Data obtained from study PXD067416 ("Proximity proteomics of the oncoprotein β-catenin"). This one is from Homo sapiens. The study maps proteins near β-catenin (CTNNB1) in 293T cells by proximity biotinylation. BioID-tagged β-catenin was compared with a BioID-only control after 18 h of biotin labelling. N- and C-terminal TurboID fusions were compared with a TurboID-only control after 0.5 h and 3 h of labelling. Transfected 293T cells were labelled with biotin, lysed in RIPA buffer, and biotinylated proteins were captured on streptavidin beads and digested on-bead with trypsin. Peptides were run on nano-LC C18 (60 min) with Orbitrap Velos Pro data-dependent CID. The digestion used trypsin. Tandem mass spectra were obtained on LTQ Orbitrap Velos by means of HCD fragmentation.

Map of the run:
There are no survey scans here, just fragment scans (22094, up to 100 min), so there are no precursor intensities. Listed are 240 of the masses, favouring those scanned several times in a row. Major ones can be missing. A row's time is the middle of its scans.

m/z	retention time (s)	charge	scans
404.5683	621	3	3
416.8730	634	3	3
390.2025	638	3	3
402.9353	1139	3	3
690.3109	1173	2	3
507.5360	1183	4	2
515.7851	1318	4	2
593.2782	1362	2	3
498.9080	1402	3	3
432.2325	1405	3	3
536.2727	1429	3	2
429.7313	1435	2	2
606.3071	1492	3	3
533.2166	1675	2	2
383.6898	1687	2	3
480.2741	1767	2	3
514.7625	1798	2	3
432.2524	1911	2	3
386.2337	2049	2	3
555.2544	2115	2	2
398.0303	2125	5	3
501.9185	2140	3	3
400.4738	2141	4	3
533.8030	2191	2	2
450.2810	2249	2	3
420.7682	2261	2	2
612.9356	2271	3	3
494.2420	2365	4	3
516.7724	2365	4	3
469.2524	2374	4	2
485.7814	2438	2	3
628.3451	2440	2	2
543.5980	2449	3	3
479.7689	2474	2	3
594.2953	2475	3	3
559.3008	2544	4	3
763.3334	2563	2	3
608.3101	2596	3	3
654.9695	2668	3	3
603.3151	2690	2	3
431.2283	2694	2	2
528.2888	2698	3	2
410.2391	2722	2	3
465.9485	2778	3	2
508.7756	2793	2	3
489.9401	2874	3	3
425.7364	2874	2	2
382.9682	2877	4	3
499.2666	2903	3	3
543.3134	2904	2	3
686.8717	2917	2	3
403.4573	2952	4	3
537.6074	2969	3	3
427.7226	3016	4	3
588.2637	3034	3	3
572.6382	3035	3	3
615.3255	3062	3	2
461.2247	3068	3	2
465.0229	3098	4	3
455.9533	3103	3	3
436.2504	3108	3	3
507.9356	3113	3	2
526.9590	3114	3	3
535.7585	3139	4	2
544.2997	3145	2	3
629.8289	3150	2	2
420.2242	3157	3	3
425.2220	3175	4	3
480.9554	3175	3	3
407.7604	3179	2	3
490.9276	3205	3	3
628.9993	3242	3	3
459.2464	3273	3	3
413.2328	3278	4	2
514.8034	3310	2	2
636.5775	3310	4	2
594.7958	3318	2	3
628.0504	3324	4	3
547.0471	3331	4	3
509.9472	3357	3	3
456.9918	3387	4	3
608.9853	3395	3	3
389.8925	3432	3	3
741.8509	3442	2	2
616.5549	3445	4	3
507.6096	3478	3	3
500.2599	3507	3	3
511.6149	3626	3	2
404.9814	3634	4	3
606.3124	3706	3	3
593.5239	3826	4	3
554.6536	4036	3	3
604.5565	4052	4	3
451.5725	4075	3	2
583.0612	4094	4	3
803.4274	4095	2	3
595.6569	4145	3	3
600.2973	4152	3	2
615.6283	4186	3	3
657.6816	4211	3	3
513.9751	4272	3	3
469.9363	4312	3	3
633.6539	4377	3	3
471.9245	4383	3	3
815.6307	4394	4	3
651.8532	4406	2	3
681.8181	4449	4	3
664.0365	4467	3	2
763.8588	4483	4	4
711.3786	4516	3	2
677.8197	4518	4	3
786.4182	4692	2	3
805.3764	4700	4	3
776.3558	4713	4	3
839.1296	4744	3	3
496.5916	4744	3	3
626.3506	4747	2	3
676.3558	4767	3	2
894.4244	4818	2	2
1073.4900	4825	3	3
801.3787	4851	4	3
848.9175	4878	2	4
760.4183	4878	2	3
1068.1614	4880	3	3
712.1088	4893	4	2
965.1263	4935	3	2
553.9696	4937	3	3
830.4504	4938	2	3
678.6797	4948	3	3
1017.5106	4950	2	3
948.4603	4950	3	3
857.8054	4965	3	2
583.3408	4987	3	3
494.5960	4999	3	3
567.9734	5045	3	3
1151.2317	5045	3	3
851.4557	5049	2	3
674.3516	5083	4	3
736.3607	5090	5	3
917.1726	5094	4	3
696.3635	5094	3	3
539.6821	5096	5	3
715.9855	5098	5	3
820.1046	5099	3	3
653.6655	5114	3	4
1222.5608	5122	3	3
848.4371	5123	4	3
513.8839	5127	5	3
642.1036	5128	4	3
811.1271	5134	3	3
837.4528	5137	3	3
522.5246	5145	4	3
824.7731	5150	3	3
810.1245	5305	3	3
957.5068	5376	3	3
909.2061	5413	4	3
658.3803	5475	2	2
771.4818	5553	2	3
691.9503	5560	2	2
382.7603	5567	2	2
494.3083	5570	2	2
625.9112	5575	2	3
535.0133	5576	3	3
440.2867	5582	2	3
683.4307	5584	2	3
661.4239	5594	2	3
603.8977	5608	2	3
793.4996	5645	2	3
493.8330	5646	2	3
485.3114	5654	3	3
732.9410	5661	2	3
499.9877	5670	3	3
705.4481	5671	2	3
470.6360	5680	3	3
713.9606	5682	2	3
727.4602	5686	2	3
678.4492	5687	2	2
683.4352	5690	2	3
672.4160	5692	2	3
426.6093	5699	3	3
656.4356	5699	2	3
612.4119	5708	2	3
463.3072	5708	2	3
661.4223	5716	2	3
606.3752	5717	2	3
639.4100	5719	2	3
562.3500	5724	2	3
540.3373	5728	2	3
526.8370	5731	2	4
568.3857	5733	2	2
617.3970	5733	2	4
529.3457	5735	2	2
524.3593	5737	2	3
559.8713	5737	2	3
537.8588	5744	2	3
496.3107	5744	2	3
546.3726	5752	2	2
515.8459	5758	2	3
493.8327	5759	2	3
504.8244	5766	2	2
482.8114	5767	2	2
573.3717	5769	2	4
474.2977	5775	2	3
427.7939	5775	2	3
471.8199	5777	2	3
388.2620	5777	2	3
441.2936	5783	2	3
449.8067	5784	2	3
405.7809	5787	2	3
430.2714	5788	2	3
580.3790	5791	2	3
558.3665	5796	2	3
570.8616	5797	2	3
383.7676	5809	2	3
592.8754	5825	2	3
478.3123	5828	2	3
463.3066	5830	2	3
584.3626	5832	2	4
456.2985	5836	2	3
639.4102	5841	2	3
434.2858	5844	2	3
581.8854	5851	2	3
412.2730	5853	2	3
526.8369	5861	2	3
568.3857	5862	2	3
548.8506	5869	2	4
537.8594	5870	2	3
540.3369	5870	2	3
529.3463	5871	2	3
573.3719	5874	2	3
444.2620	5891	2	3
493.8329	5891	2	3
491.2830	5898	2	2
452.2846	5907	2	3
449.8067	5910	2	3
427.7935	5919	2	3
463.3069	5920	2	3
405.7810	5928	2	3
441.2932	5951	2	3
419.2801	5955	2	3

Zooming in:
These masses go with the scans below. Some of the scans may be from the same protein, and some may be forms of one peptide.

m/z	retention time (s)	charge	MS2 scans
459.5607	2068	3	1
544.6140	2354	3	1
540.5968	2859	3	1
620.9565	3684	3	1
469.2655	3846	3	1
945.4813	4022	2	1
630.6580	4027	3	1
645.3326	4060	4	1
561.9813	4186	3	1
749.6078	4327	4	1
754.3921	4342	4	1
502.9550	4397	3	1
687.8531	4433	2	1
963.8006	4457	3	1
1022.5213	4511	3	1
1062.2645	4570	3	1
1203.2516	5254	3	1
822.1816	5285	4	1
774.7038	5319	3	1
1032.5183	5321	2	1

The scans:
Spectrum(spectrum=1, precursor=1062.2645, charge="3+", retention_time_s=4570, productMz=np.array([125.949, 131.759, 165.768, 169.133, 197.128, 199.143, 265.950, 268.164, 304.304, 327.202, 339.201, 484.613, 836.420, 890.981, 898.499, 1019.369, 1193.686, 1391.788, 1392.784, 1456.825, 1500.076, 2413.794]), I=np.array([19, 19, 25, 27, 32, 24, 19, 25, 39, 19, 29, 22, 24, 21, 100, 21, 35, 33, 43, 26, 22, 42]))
Peak labels:
898.499,y10
1193.686,y13
1391.788,y15
199.143,b2
327.202,b3
836.420,b8
268.164,internal PVA
339.201,internal PVAA
1392.784,y15 13C
Candidate: VVQSFSTSKPPAILPVAAPTPVVPSSAPAAVAK
Match probability: 60%
Could also be: anything else (prob. 40%)

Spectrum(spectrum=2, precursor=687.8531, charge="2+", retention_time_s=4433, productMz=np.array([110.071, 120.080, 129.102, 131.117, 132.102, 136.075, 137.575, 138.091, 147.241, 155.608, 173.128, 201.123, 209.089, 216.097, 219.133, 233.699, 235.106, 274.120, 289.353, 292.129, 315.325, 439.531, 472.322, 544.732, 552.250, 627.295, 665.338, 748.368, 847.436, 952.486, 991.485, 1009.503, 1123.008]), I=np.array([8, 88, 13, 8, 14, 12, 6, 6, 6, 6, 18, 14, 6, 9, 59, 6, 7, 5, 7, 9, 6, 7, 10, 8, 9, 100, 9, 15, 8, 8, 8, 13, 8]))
Peak labels:
132.102,y1
219.133,y2
216.097,b2
552.250,b5
665.338,b6
952.486,b9
1009.503,b10
201.123,y2-18
748.368,b7-18
847.436,b8-18
991.485,b10-18
235.106,internal FS
274.120,internal SGF-18
292.129,internal SGF
110.071,imm. H
120.080,imm. F
Candidate: NTAQHLTVSGFSL
Match probability: 99%

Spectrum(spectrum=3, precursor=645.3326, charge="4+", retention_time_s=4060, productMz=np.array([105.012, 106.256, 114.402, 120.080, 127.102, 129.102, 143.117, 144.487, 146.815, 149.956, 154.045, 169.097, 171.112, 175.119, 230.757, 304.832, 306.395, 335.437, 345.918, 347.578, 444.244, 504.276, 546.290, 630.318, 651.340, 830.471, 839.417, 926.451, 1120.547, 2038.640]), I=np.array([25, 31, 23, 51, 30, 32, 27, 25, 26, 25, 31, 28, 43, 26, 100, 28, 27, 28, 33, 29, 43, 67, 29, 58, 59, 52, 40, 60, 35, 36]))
Peak labels:
175.119,y1
504.276,y4
651.340,y5
839.417,y7
926.451,y8
630.318,b6
120.080,imm. F
Candidate: RISSADPDKLQTEPLSTSFEISR as its M+1 isotope
Match probability: 85%
Could also be: anything else (prob. 15%)

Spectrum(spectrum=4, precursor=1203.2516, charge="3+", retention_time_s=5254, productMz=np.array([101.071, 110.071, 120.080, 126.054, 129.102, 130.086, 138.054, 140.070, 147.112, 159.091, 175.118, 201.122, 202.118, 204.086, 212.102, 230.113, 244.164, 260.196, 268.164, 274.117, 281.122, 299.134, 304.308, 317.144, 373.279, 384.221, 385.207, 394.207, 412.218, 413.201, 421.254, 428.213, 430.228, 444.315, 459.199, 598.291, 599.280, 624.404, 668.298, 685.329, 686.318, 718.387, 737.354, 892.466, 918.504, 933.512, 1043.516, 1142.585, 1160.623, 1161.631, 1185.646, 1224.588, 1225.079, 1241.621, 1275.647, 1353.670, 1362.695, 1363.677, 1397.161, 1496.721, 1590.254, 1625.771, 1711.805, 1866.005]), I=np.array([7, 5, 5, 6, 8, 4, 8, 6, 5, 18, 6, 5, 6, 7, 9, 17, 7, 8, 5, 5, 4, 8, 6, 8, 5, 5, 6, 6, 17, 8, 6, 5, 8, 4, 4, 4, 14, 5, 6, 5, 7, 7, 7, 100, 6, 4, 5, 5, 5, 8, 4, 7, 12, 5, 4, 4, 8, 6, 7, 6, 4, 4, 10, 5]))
Peak labels:
147.112,y1
260.196,y2
373.279,y3
444.315,y4
718.387,y6
918.504,y8
1160.623,y10
1275.647,y11
1362.695,y12
1711.805,y15
1224.588,y22(2+)
1496.721,y28(2+)
230.113,b2
317.144,b3
430.228,b4
129.102,y1-18
130.086,y1-17
212.102,b2-18
299.134,b3-18
412.218,b4-18
413.201,b4-17
598.291,b5-18
599.280,b5-17
685.329,b6-18
686.318,b6-17
1043.516,b10-18
1142.585,b11-18
101.071,a1
202.118,a2
201.122,internal SL
268.164,internal AVP
274.117,internal WS
459.199,internal LC(cam)NA
110.071,imm. H
120.080,imm. F
159.091,imm. W
1225.079,y22(2+) 13C
Candidate: QTSLWSLSSAVPSQSSIHSFDSDLESLC(cam)NALLK
Match probability: 90%

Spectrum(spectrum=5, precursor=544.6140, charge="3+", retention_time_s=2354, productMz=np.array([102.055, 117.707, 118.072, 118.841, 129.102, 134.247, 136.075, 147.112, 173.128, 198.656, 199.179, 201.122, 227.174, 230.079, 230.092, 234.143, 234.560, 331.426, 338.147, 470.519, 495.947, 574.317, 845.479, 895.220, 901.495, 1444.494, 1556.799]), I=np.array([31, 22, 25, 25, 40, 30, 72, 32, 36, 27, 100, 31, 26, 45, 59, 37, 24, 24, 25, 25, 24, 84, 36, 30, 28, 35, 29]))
Peak labels:
147.112,y1
234.143,y2
574.317,y5
901.495,y8
227.174,b2
129.102,y1-18
199.179,a2
102.055,imm. E
Candidate: LIC(cam)NETVEVPKDSK
Match probability: 90%

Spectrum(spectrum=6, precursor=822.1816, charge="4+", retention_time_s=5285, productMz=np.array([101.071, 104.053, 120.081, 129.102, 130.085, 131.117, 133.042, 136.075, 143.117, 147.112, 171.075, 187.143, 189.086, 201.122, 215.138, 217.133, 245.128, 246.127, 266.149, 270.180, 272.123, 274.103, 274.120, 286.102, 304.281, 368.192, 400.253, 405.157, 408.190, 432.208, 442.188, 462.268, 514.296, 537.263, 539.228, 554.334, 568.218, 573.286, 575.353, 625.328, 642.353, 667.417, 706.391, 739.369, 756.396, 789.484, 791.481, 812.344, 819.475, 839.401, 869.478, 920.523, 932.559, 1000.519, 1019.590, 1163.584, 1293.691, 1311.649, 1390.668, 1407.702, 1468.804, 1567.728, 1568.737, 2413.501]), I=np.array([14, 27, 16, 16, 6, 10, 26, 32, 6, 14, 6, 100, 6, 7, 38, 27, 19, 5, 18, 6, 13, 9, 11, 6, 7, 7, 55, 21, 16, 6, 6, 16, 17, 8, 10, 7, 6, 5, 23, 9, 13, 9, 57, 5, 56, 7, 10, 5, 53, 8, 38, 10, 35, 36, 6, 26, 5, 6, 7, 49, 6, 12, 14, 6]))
Peak labels:
147.112,y1
400.253,y4
514.296,y5
642.353,y6
756.396,y7
869.478,y8
1000.519,y9
1163.584,y10
1407.702,y12
1567.728,y13
215.138,b2
789.484,b8
920.523,b9
129.102,y1-18
130.085,y1-17
625.328,y6-17
739.369,y7-17
1390.668,y12-17
462.268,b5-18
187.143,a2
171.075,internal ST-18
189.086,internal ST
201.122,internal LS
217.133,internal PF-28
245.128,internal PF
246.127,internal LC(cam)-28
266.149,internal PPA
270.180,internal GVL
272.123,internal DGV
274.103,internal TDG
274.120,internal LC(cam)
368.192,internal NPGV
405.157,internal C(cam)PF
408.190,internal PFY
539.228,internal PFYM
554.334,internal PVLML
568.218,internal C(cam)PFY
575.353,internal PPAPVL
667.417,internal PVLMLL
101.071,imm. Q
104.053,imm. M
120.081,imm. F
133.042,imm. C(cam)
136.075,imm. Y
1568.737,y13 13C
Candidate: TLPPAPVLMLLSTDGVLC(cam)PFYMINQNPGVK
Match probability: 90%

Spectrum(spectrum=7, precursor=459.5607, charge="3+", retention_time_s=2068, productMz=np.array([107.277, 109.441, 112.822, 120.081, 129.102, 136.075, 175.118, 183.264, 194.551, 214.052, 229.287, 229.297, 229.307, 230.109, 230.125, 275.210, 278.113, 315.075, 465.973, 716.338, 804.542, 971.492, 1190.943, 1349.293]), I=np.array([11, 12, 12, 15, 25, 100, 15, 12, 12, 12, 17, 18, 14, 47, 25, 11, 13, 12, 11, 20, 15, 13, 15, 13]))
Peak labels:
175.118,y1
716.338,y5
971.492,y8
278.113,b2
120.081,imm. F
136.075,imm. Y
Candidate: YNQGVVEHFQR
Match probability: 90%

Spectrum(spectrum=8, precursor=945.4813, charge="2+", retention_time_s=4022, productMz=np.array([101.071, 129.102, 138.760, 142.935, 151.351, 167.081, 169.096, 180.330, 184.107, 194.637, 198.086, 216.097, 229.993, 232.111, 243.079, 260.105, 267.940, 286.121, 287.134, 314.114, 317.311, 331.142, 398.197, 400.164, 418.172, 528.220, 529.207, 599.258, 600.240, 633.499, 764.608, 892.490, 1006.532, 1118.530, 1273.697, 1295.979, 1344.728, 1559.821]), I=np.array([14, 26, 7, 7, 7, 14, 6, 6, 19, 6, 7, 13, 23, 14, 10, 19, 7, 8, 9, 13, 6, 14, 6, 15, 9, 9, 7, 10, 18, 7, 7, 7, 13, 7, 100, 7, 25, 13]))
Peak labels:
892.490,y8
1006.532,y9
1273.697,y12
1344.728,y13
1559.821,y15
260.105,b2
331.142,b3
418.172,b4
129.102,y1-18
243.079,b2-17
314.114,b3-17
400.164,b4-18
528.220,b5-18
529.207,b5-17
599.258,b6-18
600.240,b6-17
101.071,a1
232.111,a2
169.096,internal AP
198.086,internal SQ-18
216.097,internal SQ
287.134,internal ASQ
Candidate: QMASQAPAVNTLTESTLK
Match probability: 90%

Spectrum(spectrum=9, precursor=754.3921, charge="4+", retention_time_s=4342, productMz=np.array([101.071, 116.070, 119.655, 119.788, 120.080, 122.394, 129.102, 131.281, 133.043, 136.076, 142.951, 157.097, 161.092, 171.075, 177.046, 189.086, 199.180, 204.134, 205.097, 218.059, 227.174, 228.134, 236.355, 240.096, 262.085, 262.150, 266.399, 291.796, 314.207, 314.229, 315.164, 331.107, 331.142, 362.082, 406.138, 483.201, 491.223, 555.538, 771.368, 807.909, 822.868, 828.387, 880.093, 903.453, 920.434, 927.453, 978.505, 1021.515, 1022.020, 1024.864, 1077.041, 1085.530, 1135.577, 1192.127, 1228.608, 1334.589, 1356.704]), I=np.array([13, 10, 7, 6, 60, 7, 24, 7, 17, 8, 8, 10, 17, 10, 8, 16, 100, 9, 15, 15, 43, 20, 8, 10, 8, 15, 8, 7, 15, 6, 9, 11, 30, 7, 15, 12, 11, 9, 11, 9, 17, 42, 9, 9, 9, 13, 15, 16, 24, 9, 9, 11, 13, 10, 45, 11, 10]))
Peak labels:
262.150,y2
903.453,y8
1228.608,y11
1356.704,y12
807.909,y14(2+)
978.505,y17(2+)
1022.020,y18(2+)
1135.577,y20(2+)
1192.127,y21(2+)
227.174,b2
314.207,b3
920.434,y16-17(2+)
1077.041,y19-18(2+)
199.180,a2
315.164,internal VQS
331.142,internal C(cam)GL
406.138,internal STC(cam)G
101.071,imm. Q
133.043,imm. C(cam)
Candidate: LLSTC(cam)GLVQSVELQ(deam)EKPDLAESPKESR
Match probability: 75%
Could also be: LLSTC(cam)GLVQSVELQEKPDLAESPKESR as its M+1 isotope (prob. 5%); anything else (prob. 20%)
Either deamidation, or the instrument picked a heavier isotope.

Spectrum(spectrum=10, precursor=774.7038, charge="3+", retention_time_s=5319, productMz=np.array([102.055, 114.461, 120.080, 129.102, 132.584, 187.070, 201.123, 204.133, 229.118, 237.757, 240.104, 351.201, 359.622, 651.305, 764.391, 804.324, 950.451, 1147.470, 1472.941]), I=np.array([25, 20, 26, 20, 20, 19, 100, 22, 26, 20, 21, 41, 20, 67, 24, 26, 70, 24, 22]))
Peak labels:
204.133,y2
351.201,y3
651.305,y7
764.391,y8
950.451,y10
229.118,b2
129.102,y1-18
201.123,a2
187.070,internal GE
102.055,imm. E
120.080,imm. F
Candidate: DLNPEDFWEIIGELGDGAFGK
Match probability: 90%

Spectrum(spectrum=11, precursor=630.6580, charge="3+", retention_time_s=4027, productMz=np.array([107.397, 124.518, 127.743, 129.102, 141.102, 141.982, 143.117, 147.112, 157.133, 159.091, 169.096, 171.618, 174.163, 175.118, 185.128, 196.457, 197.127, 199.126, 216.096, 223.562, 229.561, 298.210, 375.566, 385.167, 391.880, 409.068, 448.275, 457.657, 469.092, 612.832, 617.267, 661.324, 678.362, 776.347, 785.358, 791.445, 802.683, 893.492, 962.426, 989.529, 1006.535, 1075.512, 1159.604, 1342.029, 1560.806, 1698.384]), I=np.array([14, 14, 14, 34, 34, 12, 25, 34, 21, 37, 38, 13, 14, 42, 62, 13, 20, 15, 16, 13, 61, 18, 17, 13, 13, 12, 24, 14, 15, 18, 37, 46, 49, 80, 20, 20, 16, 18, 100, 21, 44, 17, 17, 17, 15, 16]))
Peak labels:
147.112,y1
448.275,y4
678.362,y6
791.445,y7
1006.535,y9
617.267,b6
785.358,b8
129.102,y1-18
1159.604,y11-17
Candidate: QMASQAPAVNTLTESTLK
Match probability: 90%

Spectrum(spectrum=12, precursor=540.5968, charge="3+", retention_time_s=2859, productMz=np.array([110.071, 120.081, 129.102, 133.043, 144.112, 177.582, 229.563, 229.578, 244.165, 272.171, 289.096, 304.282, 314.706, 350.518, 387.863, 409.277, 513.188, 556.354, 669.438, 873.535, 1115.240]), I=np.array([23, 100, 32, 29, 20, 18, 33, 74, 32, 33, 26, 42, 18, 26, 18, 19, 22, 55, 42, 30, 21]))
Peak labels:
244.165,y2
556.354,y5
669.438,y6
873.535,y8
289.096,b3
129.102,y1-18
133.043,a1
120.081,imm. F
Candidate: C(cam)GAPNC(cam)SGFLGVRPK
Match probability: 90%

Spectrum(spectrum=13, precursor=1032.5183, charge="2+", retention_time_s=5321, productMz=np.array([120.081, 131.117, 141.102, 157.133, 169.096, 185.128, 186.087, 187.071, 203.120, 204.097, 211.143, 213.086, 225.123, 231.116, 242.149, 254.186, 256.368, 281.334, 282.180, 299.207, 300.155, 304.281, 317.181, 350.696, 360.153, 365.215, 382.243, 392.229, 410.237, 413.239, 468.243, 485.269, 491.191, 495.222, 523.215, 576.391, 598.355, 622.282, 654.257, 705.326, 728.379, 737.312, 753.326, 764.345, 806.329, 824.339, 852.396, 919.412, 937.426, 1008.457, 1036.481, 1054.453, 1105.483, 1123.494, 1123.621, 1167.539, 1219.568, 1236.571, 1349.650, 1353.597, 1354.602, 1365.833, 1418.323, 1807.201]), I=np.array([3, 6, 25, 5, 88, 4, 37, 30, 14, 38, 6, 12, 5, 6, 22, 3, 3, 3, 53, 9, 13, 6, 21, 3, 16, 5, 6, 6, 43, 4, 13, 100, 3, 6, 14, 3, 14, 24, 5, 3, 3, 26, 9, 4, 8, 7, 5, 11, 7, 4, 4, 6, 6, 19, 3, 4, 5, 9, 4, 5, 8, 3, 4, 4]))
Peak labels:
204.097,y2
317.181,y3
485.269,y5
598.355,y6
231.116,b2
753.326,b6
852.396,b7
1054.453,b9
1167.539,b10
1353.597,b12
186.087,y2-18
187.071,y2-17
300.155,y3-17
468.243,y5-17
203.120,a2
282.180,internal LPA
360.153,internal PDF
410.237,internal PALQ
413.239,internal IADL
523.215,internal PDFY
622.282,internal PDFYV
737.312,internal PDFYVD
120.081,imm. F
1354.602,b12 13C
Candidate: MVPDFYVDSIADLLPALQG
Match probability: 99%

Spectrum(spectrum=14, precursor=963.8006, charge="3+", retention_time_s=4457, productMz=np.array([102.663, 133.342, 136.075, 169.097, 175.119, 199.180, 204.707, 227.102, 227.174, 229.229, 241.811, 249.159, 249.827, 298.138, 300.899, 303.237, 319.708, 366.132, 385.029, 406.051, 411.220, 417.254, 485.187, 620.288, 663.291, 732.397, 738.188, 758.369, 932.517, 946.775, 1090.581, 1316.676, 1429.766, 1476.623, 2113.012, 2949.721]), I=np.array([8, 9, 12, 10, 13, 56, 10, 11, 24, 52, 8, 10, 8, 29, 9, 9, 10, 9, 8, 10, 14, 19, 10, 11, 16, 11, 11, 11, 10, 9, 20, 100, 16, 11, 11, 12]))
Peak labels:
175.119,y1
417.254,y3
732.397,y6
932.517,y8
1090.581,y10
1316.676,y12
1429.766,y13
227.174,b2
620.288,b5
758.369,b7-18
199.180,a2
169.097,internal PA
227.102,internal EP
298.138,internal EPA
411.220,internal PAEL
485.187,internal EEEP
136.075,imm. Y
Candidate: LIDDYGVEEEPAELPEGTSLTVDNKR
Match probability: 90%

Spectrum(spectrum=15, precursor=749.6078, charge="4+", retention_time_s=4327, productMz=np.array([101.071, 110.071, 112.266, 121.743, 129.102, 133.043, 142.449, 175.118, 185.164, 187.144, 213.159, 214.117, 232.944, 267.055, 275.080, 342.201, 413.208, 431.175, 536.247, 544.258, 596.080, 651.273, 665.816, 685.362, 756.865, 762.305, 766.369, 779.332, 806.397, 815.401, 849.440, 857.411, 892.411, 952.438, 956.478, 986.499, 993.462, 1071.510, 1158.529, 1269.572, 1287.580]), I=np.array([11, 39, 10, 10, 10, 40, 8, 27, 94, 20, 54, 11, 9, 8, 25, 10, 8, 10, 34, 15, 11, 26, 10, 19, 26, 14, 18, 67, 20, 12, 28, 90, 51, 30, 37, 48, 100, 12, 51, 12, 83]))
Peak labels:
175.118,y1
651.273,y5
779.332,y6
892.411,y7
993.462,y8
536.247,b4
849.440,b7
986.499,b8
665.816,b11(2+)
815.401,b14(2+)
952.438,b16(2+)
762.305,y6-17
756.865,b13-18(2+)
806.397,b14-18(2+)
185.164,internal VL-28
213.159,internal VL
214.117,internal NV
275.080,internal C(cam)N
101.071,imm. Q
110.071,imm. H
133.043,imm. C(cam)
Candidate: TRDYTVLHPSC(cam)LSVC(cam)NVTIQDTMER
Match probability: 90%

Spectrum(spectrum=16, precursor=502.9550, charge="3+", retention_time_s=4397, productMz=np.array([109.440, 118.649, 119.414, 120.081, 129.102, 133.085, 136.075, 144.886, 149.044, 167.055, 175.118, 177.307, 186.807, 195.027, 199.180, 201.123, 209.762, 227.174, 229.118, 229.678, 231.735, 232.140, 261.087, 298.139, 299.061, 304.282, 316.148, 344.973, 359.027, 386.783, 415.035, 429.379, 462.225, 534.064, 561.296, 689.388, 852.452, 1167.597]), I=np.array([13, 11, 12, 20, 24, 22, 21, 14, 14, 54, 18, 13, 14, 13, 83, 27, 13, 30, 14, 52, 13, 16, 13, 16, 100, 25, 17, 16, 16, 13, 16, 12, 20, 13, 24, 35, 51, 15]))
Peak labels:
175.118,y1
232.140,y2
462.225,y4
561.296,y5
689.388,y6
852.452,y7
1167.597,y10
227.174,b2
199.180,a2
298.139,internal IDS-18
316.148,internal IDS
136.075,imm. Y
Candidate: ILIDSIYKVTEGR
Match probability: 99%

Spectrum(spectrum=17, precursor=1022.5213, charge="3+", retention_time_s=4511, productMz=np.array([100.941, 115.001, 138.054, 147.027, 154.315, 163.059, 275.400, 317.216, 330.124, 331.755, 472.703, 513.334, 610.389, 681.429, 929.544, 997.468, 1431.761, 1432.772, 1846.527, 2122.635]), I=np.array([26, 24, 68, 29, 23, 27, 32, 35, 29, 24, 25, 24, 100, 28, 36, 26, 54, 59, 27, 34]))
Peak labels:
317.216,y3
513.334,y5
610.389,y6
681.429,y7
929.544,y9
1431.761,y14
1432.772,y14 13C
Candidate: ASSTSLTSTQPTKTSGVPSGFNFTAPPVLGK
Match probability: 60%
Could also be: anything else (prob. 40%)

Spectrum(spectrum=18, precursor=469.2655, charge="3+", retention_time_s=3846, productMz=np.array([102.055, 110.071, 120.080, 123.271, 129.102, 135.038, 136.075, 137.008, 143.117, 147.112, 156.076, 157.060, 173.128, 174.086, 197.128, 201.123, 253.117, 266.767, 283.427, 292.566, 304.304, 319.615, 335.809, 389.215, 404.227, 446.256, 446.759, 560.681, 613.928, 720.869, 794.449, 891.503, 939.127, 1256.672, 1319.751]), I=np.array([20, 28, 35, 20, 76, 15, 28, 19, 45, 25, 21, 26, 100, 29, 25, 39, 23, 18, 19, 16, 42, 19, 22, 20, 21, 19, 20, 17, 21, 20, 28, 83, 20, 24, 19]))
Peak labels:
147.112,y1
404.227,y3
794.449,y6
891.503,y7
446.256,y7(2+)
129.102,y1-18
201.123,y2-17
389.215,y6-17(2+)
174.086,a2
136.075,imm. Y
446.759,y7(2+) 13C
Candidate: NSITVPYKVWAK
Match probability: 85%
Could also be: anything else (prob. 15%)

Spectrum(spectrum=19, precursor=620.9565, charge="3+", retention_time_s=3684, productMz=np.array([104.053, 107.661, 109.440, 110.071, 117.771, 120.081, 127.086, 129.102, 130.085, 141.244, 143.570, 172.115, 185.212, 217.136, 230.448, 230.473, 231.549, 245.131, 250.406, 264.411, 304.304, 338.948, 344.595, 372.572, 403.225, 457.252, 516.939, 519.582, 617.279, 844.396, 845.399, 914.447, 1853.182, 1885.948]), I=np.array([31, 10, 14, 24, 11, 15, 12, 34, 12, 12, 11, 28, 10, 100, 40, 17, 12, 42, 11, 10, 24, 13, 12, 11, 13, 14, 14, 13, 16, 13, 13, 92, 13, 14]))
Peak labels:
457.252,y5
617.279,y6
914.447,y9
245.131,b2
217.136,a2
104.053,imm. M
110.071,imm. H
Candidate: MLLYEC(cam)HPTVC(cam)PAGGR
Match probability: 90%

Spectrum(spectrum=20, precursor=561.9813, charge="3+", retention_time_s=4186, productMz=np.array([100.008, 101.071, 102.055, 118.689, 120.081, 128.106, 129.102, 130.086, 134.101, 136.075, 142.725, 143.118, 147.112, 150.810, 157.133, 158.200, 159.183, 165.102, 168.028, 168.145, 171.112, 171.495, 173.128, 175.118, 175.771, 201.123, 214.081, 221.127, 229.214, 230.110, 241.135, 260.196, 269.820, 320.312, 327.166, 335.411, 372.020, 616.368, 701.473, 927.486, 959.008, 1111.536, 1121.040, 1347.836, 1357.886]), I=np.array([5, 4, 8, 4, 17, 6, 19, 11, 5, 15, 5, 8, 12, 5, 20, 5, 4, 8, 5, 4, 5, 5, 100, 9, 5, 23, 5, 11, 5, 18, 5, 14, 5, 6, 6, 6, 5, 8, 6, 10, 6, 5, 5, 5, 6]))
Peak labels:
147.112,y1
260.196,y2
616.368,y5
927.486,y8
201.123,b2
129.102,y1-18
130.086,y1-17
173.128,a2
102.055,imm. E
Candidate: SILSGSVLSHSNLEIK
Match probability: 90%

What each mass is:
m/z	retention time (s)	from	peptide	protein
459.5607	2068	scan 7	YNQGVVEHFQR	PLCH1
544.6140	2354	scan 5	LIC(cam)NETVEVPKDSK	KIF20B
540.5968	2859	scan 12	C(cam)GAPNC(cam)SGFLGVRPK	NSD1
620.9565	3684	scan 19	MLLYEC(cam)HPTVC(cam)PAGGR	NSD1
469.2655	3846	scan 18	NSITVPYKVWAK	PURA
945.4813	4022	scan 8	QMASQAPAVNTLTESTLK	NUP214
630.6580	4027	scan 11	QMASQAPAVNTLTESTLK	NUP214
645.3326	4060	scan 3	RISSADPDKLQTEPLSTSFEISR as its M+1 isotope	KIF20B
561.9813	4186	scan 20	SILSGSVLSHSNLEIK	PLCH1
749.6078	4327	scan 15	TRDYTVLHPSC(cam)LSVC(cam)NVTIQDTMER	WAPL
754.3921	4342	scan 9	LLSTC(cam)GLVQSVELQ(deam)EKPDLAESPKESR (uncertain)	RRP7A
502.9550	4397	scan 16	ILIDSIYKVTEGR	PLCH1
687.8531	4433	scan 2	NTAQHLTVSGFSL	MASTL
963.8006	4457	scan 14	LIDDYGVEEEPAELPEGTSLTVDNKR	PURA
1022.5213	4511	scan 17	ASSTSLTSTQPTKTSGVPSGFNFTAPPVLGK (uncertain)	NUP214, if the peptide is right
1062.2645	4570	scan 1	VVQSFSTSKPPAILPVAAPTPVVPSSAPAAVAK (uncertain)	YEATS2, if the peptide is right
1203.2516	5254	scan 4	QTSLWSLSSAVPSQSSIHSFDSDLESLC(cam)NALLK	NUP214
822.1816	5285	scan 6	TLPPAPVLMLLSTDGVLC(cam)PFYMINQNPGVK	NUP214
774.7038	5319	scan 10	DLNPEDFWEIIGELGDGAFGK	SLK
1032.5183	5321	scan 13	MVPDFYVDSIADLLPALQG	PGP

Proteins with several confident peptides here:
- Scans 3 and 5: 2 peptides of Kinesin-like protein KIF20B (KIF20B, Q96Q89). These scans cover residues 811-824 and 1571-1593 of its 1820 residues.
- Scans 4, 6, 8 and 11: 3 peptides of Nuclear pore complex protein Nup214 (NUP214, P35658). These scans cover residues 382-411, 890-922 and 1100-1117 of its 2090 residues. Scan 17 may belong here too.
- Scans 7, 16 and 20: 3 peptides of 1-phosphatidylinositol 4,5-bisphosphate phosphodiesterase eta-1 (PLCH1, Q4KWH8). These scans cover residues 64-76, 1121-1136 and 1392-1402 of its 1693 residues.
- Scans 12 and 19: 2 peptides of Histone-lysine N-methyltransferase, H3 lysine-36 specific (NSD1, Q96L73). These scans cover residues 1915-1930 and 2072-2086 of its 2696 residues.
- Scans 14 and 18: 2 peptides of Transcriptional activator protein Pur-alpha (PURA, Q00577). These scans cover residues 205-230 and 255-266 of its 322 residues.